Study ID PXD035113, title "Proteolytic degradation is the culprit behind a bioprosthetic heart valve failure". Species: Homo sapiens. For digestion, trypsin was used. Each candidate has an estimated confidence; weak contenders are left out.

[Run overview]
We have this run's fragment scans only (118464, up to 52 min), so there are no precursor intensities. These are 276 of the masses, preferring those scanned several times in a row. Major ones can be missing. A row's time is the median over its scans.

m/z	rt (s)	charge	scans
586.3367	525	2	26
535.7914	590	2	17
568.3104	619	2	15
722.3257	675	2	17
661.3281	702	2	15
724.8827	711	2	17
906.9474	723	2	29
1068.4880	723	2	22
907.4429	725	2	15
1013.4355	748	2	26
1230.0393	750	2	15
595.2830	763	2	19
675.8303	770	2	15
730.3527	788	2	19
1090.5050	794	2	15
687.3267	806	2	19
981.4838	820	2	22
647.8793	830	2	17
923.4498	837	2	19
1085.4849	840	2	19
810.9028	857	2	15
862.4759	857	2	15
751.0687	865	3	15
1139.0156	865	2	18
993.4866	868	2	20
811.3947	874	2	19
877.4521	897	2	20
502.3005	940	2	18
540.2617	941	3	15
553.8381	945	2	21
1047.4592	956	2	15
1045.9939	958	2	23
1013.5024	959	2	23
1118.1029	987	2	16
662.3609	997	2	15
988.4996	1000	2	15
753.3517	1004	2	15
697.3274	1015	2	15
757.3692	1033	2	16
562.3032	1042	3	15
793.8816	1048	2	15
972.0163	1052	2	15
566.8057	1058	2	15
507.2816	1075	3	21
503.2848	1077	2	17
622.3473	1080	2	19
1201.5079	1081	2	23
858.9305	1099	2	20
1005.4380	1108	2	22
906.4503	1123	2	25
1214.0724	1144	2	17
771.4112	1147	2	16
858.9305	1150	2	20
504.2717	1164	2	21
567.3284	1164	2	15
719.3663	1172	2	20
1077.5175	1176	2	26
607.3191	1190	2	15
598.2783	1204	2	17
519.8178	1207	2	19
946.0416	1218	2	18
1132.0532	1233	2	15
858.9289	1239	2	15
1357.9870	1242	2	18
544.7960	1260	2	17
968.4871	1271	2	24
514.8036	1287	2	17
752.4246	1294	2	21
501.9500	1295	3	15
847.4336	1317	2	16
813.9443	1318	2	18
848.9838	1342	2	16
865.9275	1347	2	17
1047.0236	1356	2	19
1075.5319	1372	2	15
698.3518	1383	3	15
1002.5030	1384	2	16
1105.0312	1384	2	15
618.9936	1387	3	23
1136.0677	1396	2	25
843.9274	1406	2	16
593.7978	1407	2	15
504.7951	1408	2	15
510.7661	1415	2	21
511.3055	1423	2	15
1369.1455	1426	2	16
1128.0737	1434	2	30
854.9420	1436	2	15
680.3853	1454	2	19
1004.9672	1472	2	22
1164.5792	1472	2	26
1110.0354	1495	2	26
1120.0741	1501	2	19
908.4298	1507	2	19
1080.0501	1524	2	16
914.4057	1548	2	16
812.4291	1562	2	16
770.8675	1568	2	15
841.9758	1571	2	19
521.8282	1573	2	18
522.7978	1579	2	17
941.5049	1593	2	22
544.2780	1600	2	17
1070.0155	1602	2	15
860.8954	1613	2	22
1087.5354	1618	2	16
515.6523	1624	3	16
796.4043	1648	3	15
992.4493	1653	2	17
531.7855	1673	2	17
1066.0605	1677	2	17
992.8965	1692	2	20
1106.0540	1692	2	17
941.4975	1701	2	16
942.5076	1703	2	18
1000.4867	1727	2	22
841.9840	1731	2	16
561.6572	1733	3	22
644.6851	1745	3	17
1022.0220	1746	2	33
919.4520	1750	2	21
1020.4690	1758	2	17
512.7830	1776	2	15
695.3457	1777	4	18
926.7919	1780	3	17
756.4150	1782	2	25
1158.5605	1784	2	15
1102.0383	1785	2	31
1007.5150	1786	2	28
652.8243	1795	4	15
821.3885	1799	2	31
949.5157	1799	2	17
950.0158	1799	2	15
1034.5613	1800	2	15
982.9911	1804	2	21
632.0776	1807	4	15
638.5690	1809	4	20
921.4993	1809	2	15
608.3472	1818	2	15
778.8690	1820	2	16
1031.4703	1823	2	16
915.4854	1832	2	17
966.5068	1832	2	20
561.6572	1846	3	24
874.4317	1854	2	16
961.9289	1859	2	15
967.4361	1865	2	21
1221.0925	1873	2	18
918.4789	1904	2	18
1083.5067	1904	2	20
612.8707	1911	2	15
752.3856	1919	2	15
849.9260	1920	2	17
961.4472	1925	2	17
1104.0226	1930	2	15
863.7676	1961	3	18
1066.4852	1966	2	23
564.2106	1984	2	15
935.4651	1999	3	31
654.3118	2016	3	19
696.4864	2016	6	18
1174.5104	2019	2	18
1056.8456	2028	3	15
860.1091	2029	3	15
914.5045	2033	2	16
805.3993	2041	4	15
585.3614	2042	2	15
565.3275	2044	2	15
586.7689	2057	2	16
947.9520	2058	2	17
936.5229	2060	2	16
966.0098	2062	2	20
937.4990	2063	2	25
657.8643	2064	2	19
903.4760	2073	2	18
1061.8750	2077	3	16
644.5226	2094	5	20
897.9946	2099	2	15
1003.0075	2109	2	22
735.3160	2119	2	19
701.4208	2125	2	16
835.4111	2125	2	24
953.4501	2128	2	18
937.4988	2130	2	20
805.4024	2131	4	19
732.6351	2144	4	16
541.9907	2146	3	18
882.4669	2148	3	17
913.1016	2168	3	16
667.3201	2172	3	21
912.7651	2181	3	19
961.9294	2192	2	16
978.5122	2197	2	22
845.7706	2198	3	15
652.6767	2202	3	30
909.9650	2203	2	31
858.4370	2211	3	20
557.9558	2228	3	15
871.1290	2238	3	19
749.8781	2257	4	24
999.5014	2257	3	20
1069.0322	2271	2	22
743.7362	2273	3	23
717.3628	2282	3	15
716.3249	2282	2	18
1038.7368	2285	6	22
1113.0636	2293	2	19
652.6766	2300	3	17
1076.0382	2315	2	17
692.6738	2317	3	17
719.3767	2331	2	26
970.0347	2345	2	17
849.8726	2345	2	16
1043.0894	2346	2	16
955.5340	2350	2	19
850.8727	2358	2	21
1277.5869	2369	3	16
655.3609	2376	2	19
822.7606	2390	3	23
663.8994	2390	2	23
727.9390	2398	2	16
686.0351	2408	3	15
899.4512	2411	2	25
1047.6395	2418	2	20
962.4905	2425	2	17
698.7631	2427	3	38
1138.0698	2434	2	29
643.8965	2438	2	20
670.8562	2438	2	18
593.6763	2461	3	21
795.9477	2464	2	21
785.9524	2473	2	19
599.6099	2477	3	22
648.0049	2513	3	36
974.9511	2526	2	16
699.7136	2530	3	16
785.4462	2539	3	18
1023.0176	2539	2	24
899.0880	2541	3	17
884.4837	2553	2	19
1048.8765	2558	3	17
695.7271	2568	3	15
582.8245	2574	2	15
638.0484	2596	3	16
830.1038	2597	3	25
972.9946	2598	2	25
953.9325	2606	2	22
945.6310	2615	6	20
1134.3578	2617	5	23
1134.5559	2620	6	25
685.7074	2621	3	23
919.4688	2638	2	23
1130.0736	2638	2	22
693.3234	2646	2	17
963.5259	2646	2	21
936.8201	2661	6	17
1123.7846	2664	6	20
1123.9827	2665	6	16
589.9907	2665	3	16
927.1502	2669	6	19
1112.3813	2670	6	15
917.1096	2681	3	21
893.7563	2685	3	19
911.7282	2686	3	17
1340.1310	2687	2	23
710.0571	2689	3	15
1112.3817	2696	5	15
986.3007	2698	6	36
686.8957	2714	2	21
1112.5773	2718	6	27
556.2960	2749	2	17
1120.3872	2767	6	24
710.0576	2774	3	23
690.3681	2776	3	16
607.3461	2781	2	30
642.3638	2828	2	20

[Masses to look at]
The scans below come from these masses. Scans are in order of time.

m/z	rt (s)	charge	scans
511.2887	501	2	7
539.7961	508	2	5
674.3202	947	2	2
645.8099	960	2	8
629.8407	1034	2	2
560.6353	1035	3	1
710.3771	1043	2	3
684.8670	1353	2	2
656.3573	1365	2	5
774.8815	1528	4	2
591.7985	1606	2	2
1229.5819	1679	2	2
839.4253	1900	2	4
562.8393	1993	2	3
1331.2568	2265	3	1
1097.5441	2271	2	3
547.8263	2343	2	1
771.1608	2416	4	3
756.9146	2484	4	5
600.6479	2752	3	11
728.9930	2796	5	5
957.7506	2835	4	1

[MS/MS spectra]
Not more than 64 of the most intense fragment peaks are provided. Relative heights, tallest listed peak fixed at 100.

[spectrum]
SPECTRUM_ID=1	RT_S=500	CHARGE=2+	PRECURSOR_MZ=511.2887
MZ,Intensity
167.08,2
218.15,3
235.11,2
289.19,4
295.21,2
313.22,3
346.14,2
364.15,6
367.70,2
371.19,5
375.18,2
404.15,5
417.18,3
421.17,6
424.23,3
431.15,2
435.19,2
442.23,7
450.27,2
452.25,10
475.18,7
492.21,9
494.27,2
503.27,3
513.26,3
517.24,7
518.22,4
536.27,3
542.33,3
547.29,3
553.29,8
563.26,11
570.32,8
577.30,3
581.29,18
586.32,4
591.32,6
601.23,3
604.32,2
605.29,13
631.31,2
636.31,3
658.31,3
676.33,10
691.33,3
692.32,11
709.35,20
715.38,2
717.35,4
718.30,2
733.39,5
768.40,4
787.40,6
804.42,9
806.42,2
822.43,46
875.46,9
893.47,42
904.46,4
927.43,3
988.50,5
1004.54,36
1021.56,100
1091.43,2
Plausible peptides:
1. KALQEYAAK, 99%
Fragment matches:
218.15 y2
289.19 y3
295.21 b3-H2O
313.22 b3
346.14 internal-EYA-H2O
364.15 internal-EYA
371.19 internal-LQE
421.17 internal-QEY
435.19 internal-EYAA
442.23 internal-ALQE
452.25 y4
553.29 b5-NH3
570.32 b5
581.29 y5
691.33 y6-H2O
692.32 y6-NH3
709.35 y6
715.38 b6-H2O
733.39 b6
787.40 b7-NH3
804.42 b7
822.43 y7
875.46 b8
893.47 y8
1021.56 precursor

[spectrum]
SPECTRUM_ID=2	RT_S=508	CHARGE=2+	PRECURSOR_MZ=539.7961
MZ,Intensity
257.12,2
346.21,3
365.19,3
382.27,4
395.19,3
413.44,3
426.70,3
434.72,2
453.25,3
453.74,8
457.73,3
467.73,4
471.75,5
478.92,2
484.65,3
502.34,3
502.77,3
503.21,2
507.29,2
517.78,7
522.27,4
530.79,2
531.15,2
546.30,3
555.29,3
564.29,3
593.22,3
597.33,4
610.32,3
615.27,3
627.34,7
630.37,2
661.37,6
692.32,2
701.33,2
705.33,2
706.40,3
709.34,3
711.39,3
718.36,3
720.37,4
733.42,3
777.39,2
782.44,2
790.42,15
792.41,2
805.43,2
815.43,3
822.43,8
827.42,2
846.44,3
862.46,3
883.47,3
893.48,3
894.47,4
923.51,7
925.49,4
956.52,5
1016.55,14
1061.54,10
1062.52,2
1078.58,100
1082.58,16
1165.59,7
Plausible peptides:
1. K[Carbamidomethyl]ALQEYAAK, 30%
2. [Carbamidomethyl]-KALQEYAAK, 10%
3. another sequence or form, 60%
The peaks do not settle the modification site.
Fragment matches under the best match:
530.79 precursor-H2O(2+)
610.32 b5-NH3
627.34 b5
692.32 y6-NH3
790.42 b6
822.43 y7
893.48 y8
1078.58 precursor

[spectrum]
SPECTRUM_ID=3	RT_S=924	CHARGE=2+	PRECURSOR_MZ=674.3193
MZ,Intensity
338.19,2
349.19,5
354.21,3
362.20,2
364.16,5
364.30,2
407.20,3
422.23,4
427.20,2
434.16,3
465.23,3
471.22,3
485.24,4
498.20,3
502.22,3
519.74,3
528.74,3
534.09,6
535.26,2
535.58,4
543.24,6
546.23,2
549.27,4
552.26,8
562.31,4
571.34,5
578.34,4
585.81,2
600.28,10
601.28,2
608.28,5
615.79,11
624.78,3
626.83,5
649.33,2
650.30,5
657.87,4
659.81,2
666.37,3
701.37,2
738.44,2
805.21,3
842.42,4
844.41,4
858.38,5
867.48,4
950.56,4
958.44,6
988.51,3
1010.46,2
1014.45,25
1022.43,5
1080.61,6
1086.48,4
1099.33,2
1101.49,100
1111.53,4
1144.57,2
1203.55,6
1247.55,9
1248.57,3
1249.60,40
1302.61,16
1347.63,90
Plausible peptides:
1. VFSGDGK[Carbamidomethyl]DFYR, 70%
2. another sequence or form, 30%
Fragment matches:
338.19 y2
485.24 y3
600.28 y4
615.79 y10-H2O(2+)
624.78 y10(2+)
842.42 y6
1010.46 b9
1014.45 y8
1101.49 y9
1248.57 y10
1347.63 precursor

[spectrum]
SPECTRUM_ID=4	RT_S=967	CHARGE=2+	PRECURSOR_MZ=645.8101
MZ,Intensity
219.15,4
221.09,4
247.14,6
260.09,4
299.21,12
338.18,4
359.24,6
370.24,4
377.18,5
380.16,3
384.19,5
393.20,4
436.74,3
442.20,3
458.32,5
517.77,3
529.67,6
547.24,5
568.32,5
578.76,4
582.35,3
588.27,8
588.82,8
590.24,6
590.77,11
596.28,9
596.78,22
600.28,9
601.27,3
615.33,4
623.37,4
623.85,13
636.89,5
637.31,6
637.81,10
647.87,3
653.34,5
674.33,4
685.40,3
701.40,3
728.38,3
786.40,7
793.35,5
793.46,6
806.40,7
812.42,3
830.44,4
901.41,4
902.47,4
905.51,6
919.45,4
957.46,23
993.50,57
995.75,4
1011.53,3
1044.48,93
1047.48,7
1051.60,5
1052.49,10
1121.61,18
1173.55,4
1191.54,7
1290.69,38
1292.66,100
Plausible peptides:
1. VFSGDGKDFYR, 99%
Fragment matches:
247.14 b2
260.09 internal-SGD
338.18 y2
384.19 y6-H2O(2+)
393.20 y6(2+)
442.20 y7-NH3(2+)
596.28 y10(2+)
600.28 y4
637.31 precursor-NH3(2+)
728.38 y5
957.46 y8
1044.48 y9
1173.55 y10-H2O
1191.54 y10

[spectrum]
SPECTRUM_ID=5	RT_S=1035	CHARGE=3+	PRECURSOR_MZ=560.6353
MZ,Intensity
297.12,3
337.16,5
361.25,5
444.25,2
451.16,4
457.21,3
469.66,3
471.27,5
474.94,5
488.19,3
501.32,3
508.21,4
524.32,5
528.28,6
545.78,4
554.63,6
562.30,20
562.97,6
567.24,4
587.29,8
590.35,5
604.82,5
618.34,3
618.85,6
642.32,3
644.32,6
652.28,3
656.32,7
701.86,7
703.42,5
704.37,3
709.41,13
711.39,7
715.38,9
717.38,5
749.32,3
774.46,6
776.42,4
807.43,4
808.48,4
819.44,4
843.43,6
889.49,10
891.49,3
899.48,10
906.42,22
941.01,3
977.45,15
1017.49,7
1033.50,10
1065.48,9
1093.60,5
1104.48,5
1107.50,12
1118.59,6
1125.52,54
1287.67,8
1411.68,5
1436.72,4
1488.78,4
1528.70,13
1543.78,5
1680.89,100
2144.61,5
Plausible peptides:
1. HIAQHGFN[Deamidated]AITQTIK, 99%
Fragment matches:
337.16 internal-AQH
361.25 y3
545.78 b10(2+)
554.63 precursor-H2O(3+)
587.29 b5
590.35 y5
644.32 b6
701.86 b13-H2O(2+)
703.42 y6
715.38 y13(2+)
774.46 y7
889.49 y8
906.42 b8
977.45 b9
1093.60 y10

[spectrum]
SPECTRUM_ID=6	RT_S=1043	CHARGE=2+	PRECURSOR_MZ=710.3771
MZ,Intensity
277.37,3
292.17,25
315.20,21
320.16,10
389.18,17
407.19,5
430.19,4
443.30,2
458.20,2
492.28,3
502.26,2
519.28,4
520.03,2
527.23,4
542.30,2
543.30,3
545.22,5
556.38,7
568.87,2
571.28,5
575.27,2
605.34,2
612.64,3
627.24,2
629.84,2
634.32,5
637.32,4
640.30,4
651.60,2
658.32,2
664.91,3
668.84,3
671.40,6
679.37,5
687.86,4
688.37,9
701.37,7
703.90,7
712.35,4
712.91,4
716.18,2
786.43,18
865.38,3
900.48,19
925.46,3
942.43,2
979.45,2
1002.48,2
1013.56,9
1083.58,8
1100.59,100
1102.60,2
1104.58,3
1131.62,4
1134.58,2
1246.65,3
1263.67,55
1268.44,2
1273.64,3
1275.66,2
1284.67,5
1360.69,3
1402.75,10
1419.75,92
Plausible peptides:
1. [Carbamidomethyl]-VYSLNDDLKPAK, 60%
2. another sequence or form, 40%
Fragment matches:
292.17 a2
315.20 y3
320.16 b2
389.18 b3-H2O
407.19 b3
430.19 internal-SLND
443.30 y4
502.26 b4-H2O
556.38 y5
634.32 b5
637.32 b11(2+)
671.40 y6
701.37 precursor-H2O(2+)
786.43 y7
900.48 y8
1013.56 y9
1100.59 y10
1273.64 b11
1419.75 precursor

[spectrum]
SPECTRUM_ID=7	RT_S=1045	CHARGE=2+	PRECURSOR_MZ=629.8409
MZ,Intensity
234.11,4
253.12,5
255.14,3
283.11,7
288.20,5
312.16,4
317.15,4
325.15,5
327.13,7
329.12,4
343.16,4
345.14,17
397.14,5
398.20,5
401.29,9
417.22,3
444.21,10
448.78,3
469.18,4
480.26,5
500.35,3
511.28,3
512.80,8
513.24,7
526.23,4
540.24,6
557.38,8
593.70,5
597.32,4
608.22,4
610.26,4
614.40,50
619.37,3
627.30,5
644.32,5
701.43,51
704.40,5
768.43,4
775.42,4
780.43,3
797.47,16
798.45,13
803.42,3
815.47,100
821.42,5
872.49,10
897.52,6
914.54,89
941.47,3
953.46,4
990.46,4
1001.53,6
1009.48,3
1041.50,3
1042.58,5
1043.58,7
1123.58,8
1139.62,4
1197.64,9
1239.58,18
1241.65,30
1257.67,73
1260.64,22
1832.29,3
Plausible peptides:
1. TNQ[Deamidated]VNSGGVLLR, 50%
2. TN[Deamidated]QVNSGGVLLR, 45%
The peaks do not settle the modification site.
Fragment matches under the best match:
288.20 y2
317.15 a3
327.13 b3-H2O
343.16 internal-NQ[Deamidated]V
345.14 b3
401.29 y3
444.21 b4
500.35 y4
540.24 b5-H2O
557.38 y5
614.40 y6
701.43 y7
797.47 y8-H2O
798.45 y8-NH3
815.47 y8
897.52 y9-NH3
914.54 y9
953.46 b10-H2O
1043.58 y10
1139.62 y11-H2O

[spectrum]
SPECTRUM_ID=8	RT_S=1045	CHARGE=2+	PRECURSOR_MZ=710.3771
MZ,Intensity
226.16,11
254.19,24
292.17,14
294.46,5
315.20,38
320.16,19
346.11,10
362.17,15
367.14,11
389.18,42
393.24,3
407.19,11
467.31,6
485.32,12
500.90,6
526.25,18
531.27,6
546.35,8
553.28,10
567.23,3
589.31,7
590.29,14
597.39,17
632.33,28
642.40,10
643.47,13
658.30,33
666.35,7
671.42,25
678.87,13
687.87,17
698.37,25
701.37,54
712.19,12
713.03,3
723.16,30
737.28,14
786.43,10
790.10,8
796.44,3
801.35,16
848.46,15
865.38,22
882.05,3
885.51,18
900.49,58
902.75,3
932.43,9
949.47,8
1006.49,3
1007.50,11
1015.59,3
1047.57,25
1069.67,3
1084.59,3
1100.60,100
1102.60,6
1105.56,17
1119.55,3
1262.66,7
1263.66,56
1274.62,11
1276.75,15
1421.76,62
Plausible peptides:
1. [Carbamidomethyl]-VYSLNDDLKPAK, 65%
2. another sequence or form, 35%
Fragment matches:
226.16 internal-KP
292.17 a2
315.20 y3
320.16 b2
389.18 b3-H2O
407.19 b3
553.28 b9(2+)
632.33 y11(2+)
671.42 y6
701.37 precursor-H2O(2+)
786.43 y7
900.49 y8
1100.60 y10
1105.56 b9
1263.66 y11

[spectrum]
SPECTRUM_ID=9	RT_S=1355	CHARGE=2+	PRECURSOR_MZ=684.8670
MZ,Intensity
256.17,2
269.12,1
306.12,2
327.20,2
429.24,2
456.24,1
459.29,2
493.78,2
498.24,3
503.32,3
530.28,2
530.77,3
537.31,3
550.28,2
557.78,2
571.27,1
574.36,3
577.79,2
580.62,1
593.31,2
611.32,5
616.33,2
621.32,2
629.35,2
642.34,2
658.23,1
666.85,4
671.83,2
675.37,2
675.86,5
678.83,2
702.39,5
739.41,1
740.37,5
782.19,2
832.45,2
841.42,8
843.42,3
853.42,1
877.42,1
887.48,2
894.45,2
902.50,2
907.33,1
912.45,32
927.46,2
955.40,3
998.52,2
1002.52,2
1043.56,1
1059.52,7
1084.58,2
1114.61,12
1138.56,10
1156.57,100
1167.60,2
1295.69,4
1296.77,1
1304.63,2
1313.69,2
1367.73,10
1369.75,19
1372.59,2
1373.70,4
Plausible peptides:
1. LVPFATELH[Carbamidomethyl]ER, 55%
2. LVPFATELHE[Carbamidomethyl]R, 15%
3. another sequence or form, 30%
The peaks do not settle the modification site.
Fragment matches under the best match:
498.24 y3
593.31 y4-H2O
611.32 y4
675.86 precursor-H2O(2+)
740.37 y5
841.42 y6
894.45 y7-H2O
912.45 y7
1059.52 y8
1138.56 y9-H2O
1156.57 y9

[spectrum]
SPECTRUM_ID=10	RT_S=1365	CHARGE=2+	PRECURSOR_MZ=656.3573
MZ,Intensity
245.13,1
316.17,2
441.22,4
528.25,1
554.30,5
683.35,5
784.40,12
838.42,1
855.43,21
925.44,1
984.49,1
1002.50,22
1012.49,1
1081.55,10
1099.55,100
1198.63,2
Plausible peptides:
1. LVPFATELHER, 99%
Fragment matches:
245.13 internal-PF
316.17 internal-PFA
441.22 y3
554.30 y4
683.35 y5
784.40 y6
838.42 y7-NH3
855.43 y7
984.49 y8-H2O
1002.50 y8
1081.55 y9-H2O
1099.55 y9
1198.63 y10

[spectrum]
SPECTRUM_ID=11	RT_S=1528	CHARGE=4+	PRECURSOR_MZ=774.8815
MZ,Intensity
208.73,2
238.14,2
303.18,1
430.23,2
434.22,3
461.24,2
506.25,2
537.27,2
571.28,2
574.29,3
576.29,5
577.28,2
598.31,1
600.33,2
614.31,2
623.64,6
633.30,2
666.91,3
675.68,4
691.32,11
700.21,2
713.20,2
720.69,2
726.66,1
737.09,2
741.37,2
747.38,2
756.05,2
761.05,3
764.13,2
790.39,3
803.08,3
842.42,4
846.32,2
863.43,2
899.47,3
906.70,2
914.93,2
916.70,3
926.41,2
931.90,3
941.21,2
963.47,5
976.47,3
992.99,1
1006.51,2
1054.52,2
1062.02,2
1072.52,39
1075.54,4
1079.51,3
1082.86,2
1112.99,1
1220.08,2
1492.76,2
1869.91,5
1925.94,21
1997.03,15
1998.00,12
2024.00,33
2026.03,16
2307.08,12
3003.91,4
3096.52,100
Plausible peptides:
1. TSAGTRQPQFISRDWHGVPGQVDAAMAGR, 90%
Fragment matches:
303.18 y3
434.22 y4
574.29 b6
576.29 y6
623.64 b16(3+)
675.68 b18(3+)
691.32 y7
790.39 y8
963.47 b17(2+)
1054.52 y11-H2O
1072.52 y11
1925.94 b17
3096.52 precursor

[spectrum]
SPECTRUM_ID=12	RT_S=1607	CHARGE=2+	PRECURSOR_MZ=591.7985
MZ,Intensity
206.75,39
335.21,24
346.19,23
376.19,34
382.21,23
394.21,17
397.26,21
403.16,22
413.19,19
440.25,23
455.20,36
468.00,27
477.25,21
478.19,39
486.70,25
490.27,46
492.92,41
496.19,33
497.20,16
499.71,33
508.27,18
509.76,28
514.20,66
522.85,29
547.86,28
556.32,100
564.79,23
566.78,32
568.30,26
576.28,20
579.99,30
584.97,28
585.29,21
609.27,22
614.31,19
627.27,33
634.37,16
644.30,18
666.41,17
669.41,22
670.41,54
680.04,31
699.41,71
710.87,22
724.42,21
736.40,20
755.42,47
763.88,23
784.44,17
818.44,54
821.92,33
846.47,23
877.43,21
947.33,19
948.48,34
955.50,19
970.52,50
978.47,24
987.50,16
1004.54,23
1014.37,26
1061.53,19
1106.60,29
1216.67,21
Plausible peptides:
1. DPWDLPVGQR, 90%
Fragment matches:
335.21 y6(2+)
477.25 y8-NH3(2+)
496.19 b4-H2O
514.20 b4
556.32 y5
609.27 b5-H2O
627.27 b5
669.41 y6
784.44 y7
970.52 y8

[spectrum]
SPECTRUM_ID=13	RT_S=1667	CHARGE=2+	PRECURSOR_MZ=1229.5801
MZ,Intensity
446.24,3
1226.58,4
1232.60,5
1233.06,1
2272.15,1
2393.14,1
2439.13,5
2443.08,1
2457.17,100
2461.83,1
Plausible peptides:
1. FSDASYQSINIPVTQN[Deamidated]M[Oxidation]VPSSR, 35%
2. FSDASYQSINIPVTQ[Deamidated]NM[Oxidation]VPSSR, 10%
3. FSDASYQSINIP[Oxidation]VTQN[Deamidated]MVPSSR, 10%
4. another sequence or form, 45%
The peaks do not settle the modification site.
Fragment matches under the best match:
446.24 y4
1226.58 b11
1232.60 y11

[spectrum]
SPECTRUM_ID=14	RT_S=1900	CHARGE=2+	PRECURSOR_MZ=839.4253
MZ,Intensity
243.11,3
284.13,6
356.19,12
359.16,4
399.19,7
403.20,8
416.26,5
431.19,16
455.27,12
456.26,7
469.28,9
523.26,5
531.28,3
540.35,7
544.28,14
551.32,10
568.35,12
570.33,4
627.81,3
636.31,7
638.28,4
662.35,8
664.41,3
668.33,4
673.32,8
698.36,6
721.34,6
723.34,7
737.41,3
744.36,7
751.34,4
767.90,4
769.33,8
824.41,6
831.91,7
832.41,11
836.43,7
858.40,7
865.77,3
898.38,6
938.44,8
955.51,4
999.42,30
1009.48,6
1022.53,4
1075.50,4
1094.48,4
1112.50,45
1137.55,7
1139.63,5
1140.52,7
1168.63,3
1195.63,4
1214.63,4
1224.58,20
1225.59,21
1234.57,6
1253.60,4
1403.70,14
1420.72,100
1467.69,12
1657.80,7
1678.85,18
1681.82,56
Plausible peptides:
1. [Carbamidomethyl]-SLPVSDSVLSGFEQR, 70%
2. another sequence or form, 30%
Fragment matches:
399.19 internal-PVSD
636.31 y5
723.34 y6
824.41 b8-H2O
836.43 y7
955.51 b9
1022.53 y9
1137.55 y10
1224.58 y11
1225.59 y11 iso1
1420.72 y13

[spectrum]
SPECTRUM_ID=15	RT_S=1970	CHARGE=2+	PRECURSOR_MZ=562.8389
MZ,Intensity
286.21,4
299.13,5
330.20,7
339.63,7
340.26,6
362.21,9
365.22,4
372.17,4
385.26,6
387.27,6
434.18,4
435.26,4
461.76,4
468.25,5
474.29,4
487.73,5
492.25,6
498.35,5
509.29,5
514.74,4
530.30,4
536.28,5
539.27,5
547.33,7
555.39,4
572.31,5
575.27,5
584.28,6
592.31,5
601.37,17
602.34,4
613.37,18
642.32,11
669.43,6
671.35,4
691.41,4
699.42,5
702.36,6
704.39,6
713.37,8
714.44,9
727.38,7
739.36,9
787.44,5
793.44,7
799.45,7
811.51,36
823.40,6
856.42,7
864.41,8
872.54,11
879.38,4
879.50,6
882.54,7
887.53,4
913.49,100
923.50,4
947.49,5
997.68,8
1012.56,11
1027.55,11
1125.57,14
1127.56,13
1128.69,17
Plausible peptides:
1. ELAPIVDLVR, 75%
2. another sequence or form, 25%
Fragment matches:
387.27 y3
601.37 y5
714.44 y6
811.51 y7
882.54 y8

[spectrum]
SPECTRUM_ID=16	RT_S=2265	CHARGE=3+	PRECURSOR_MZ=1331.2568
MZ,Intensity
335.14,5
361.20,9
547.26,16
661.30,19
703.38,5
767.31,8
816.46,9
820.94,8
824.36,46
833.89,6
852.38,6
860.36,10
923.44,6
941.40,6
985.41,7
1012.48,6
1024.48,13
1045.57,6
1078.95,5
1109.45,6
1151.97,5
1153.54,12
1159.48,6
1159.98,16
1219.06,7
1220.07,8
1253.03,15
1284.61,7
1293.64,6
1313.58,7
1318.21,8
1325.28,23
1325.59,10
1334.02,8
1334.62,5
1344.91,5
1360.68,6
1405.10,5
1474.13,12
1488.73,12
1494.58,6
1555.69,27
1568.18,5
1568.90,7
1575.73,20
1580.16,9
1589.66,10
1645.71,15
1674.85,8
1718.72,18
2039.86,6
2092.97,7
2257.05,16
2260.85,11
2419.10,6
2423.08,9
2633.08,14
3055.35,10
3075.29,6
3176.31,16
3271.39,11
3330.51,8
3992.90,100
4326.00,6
Plausible peptides:
1. AALGYNILTQEDAQSVYDASYYGGQC[Carbamidomethyl]ETVYNGEWR, 99%
Fragment matches:
335.14 internal-GYN
361.20 y2
547.26 y4
661.30 y5
703.38 b7
816.46 b8
824.36 y6
923.44 y7
941.40 y15(2+)
1024.48 y8
1045.57 b10
1153.54 y9
1159.48 y19(2+)
1159.98 y19(2+) iso1
1313.58 y10
1325.28 precursor-H2O(3+)
1325.59 precursor-NH3(3+)
1360.68 b13
1474.13 y25(2+)
1488.73 b14
1575.73 b15
1580.16 y27-NH3(2+)
1674.85 b16
1718.72 y14
2039.86 y17
2092.97 b20-H2O
2257.05 b21-NH3
2419.10 b22-H2O
3075.29 y26
3176.31 y27
3271.39 y28-H2O

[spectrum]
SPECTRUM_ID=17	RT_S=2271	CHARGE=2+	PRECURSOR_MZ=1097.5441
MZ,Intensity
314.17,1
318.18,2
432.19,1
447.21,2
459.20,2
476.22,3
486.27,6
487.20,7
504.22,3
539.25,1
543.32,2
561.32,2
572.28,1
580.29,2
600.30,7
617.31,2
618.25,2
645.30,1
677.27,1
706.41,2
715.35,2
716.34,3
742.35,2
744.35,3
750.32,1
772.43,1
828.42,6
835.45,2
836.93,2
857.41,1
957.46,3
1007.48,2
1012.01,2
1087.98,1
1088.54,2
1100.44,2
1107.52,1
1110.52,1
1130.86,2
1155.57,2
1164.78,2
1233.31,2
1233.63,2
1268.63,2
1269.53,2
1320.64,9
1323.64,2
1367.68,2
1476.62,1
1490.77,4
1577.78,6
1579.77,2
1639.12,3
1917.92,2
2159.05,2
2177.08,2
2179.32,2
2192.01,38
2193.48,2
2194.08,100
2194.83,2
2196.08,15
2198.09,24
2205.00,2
Plausible peptides:
1. [Carbamidomethyl]-GGGAGFISGLSYLELDNPAGNK, 55%
2. another sequence or form, 45%
Fragment matches:
318.18 y3
476.22 a6
486.27 y5
504.22 b6
617.31 b7
715.35 y7
828.42 y8
836.93 y16-H2O(2+)
957.46 y9
1012.01 y20(2+)
1088.54 precursor-H2O(2+)
1233.63 y11
1320.64 y12
1490.77 y14
1577.78 y15
2194.08 precursor

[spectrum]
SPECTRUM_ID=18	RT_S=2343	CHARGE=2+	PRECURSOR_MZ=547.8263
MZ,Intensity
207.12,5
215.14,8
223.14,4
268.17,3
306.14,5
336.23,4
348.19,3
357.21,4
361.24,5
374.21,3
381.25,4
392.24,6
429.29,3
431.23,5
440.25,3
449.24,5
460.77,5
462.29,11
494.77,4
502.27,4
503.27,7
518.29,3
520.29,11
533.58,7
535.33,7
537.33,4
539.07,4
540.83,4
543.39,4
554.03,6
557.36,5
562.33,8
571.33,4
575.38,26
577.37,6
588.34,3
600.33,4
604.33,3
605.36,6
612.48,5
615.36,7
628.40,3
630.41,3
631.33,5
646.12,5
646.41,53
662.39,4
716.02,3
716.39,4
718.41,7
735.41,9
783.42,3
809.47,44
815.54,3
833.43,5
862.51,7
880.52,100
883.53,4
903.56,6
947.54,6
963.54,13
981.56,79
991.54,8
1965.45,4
Plausible peptides:
1. ITAYALTLTK, 99%
Fragment matches:
306.14 internal-AYA
348.19 internal-YAL
361.24 y3
431.23 b4-H2O
449.24 b4
462.29 y4
502.27 b5-H2O
557.36 y5-H2O
575.38 y5
615.36 b6-H2O
628.40 y6-H2O
646.41 y6
716.39 b7-H2O
809.47 y7
862.51 y8-H2O
880.52 y8
963.54 y9-H2O
981.56 y9

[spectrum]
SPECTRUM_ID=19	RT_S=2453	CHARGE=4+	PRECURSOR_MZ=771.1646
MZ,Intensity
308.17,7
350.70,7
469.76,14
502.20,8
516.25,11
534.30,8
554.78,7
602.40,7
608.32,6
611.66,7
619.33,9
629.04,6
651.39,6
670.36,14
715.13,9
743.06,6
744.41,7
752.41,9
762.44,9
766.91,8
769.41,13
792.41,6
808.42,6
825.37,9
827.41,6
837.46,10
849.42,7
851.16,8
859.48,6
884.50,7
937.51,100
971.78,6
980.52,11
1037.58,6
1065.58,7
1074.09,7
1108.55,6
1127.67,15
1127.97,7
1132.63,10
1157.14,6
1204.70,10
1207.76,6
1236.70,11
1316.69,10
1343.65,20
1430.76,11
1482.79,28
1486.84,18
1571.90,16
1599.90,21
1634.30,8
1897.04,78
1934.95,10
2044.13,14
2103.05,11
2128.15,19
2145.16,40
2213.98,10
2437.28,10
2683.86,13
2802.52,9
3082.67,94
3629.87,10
Plausible peptides:
1. LLSHC[Carbamidomethyl]LLVTLAAH[Carbamidomethyl]LPAEFTPAVHASLDK, 35%
2. another sequence or form, 65%
Fragment matches:
308.17 internal-H[Carbamidomethyl]L
670.36 y6
766.91 precursor-NH3(4+)
769.41 y7
837.46 b7
884.50 b16(2+)
937.51 y9
1037.58 b9
1157.14 b21(2+)
1486.84 b13
1599.90 b14
1897.04 b17
2044.13 b18
2128.15 y20-H2O
2145.16 b19
2802.52 b26-H2O

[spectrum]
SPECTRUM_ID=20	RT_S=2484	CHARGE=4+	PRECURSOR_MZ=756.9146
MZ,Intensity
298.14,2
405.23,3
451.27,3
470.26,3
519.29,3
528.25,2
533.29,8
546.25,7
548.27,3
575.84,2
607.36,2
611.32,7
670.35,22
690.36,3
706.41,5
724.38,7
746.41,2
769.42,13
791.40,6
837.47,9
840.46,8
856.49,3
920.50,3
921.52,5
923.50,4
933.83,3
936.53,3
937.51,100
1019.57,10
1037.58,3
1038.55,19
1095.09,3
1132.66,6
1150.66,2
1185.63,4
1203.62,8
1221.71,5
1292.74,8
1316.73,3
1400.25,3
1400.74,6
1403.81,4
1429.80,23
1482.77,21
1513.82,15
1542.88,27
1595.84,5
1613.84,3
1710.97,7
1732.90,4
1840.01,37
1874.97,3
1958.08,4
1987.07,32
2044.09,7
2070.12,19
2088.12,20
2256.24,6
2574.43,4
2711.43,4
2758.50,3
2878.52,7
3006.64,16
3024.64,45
Plausible peptides:
1. LLSHC[Carbamidomethyl]LLVTLAAHLPAEFTPAVHASLDK, 99%
Fragment matches:
298.14 internal-PAE
451.27 b4
519.29 b9(2+)
533.29 y5
546.25 internal-PAEFT
575.84 b10(2+)
670.35 y6
724.38 b6
769.42 y7
837.47 b7
840.46 y8
920.50 b17(2+)
936.53 b8
937.51 y9
1019.57 b9-H2O
1037.58 b9
1038.55 y10
1132.66 b10-H2O
1150.66 b10
1185.63 y11
1221.71 b11
1292.74 b12
1429.80 b13
1482.77 y14
1542.88 b14
1595.84 y15
1710.97 b16
1732.90 y16
1840.01 b17
1874.97 y18
1987.07 b18
2070.12 b19-H2O
2088.12 b19
2256.24 b21
2711.43 y25
2878.52 b27
3024.64 precursor

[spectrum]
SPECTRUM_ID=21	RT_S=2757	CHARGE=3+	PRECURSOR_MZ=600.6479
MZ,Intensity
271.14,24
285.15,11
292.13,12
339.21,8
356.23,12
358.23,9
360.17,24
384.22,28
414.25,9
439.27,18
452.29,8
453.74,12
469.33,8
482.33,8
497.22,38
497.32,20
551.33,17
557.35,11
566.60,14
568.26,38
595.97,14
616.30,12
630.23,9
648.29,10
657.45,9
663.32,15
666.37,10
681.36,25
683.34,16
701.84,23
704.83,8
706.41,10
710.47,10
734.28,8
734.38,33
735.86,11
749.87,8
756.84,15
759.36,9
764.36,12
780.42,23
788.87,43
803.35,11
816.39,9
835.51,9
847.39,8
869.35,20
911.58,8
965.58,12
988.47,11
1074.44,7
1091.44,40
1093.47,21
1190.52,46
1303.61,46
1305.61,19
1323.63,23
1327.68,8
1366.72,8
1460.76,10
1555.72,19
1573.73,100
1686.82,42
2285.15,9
Plausible peptides: no reliable match

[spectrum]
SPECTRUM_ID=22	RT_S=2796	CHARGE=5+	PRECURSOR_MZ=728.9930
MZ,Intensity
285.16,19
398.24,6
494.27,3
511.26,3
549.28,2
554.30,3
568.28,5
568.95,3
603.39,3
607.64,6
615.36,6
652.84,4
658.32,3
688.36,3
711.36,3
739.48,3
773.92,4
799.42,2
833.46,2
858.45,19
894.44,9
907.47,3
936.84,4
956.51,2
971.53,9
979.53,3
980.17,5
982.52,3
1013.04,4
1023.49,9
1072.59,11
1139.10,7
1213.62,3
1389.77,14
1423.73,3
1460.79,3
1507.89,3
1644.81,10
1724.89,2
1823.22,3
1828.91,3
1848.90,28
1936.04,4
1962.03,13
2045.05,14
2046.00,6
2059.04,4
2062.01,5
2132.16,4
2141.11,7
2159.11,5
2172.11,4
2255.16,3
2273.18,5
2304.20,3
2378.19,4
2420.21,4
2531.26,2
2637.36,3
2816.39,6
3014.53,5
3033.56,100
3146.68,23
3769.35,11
Plausible peptides:
1. GVQIPLPEGINFVHEVVTNHAGFLTIGADLHFAK, 90%
Fragment matches:
285.16 b3
398.24 b4
511.26 internal-PEGIN
615.36 y5
658.32 internal-PEGINF
799.42 y15(2+)
858.45 y8
956.51 y18(2+)
971.53 y9
1072.59 y10
1139.10 y21(2+)
1389.77 y13
1460.79 y14
2637.36 y24
3033.56 y28
3146.68 y29

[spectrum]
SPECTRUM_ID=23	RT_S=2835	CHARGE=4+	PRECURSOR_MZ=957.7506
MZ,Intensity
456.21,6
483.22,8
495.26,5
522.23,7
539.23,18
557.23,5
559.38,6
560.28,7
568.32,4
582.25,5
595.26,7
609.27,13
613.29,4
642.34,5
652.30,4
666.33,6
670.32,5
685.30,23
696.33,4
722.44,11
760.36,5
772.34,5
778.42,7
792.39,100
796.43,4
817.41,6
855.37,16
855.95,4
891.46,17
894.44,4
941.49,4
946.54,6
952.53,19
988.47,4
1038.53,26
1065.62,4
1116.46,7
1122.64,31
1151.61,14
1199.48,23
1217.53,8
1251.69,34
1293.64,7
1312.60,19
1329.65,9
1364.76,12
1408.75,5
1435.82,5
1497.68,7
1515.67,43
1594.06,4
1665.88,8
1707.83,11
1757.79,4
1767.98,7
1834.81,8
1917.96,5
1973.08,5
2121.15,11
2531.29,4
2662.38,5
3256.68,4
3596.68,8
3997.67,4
Plausible peptides:
1. FSTFLSLLEAADLKELLTQPGDWTLFVPTNDAFK, 90%
Fragment matches:
483.22 b4
557.23 internal-PGDWT
670.32 internal-PGDWTL
778.42 b7-H2O
792.39 y7
796.43 b7
891.46 y8
946.54 b17(2+)
1038.53 y9
1151.61 y10
1408.75 b13
1665.88 b15
1707.83 y15
2121.15 b19

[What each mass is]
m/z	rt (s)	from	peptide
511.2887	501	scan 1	KALQEYAAK
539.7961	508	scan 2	K[Carbamidomethyl]ALQEYAAK (only a guess)
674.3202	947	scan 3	VFSGDGK[Carbamidomethyl]DFYR (uncertain)
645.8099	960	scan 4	VFSGDGKDFYR
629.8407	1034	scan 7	TNQ[Deamidated]VNSGGVLLR (site uncertain)
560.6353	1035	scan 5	HIAQHGFN[Deamidated]AITQTIK
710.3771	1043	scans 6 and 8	[Carbamidomethyl]-VYSLNDDLKPAK (uncertain)
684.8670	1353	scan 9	LVPFATELH[Carbamidomethyl]ER (uncertain)
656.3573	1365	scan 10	LVPFATELHER
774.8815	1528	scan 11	TSAGTRQPQFISRDWHGVPGQVDAAMAGR
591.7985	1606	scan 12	DPWDLPVGQR
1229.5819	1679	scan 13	FSDASYQSINIPVTQN[Deamidated]M[Oxidation]VPSSR (only a guess)
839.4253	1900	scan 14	[Carbamidomethyl]-SLPVSDSVLSGFEQR (uncertain)
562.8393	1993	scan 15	ELAPIVDLVR (uncertain)
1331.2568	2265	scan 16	AALGYNILTQEDAQSVYDASYYGGQC[Carbamidomethyl]ETVYNGEWR
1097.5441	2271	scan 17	[Carbamidomethyl]-GGGAGFISGLSYLELDNPAGNK (uncertain)
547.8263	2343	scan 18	ITAYALTLTK
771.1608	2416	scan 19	LLSHC[Carbamidomethyl]LLVTLAAH[Carbamidomethyl]LPAEFTPAVHASLDK (only a guess)
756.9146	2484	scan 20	LLSHC[Carbamidomethyl]LLVTLAAHLPAEFTPAVHASLDK
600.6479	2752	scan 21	not assigned
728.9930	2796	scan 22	GVQIPLPEGINFVHEVVTNHAGFLTIGADLHFAK
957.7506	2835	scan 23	FSTFLSLLEAADLKELLTQPGDWTLFVPTNDAFK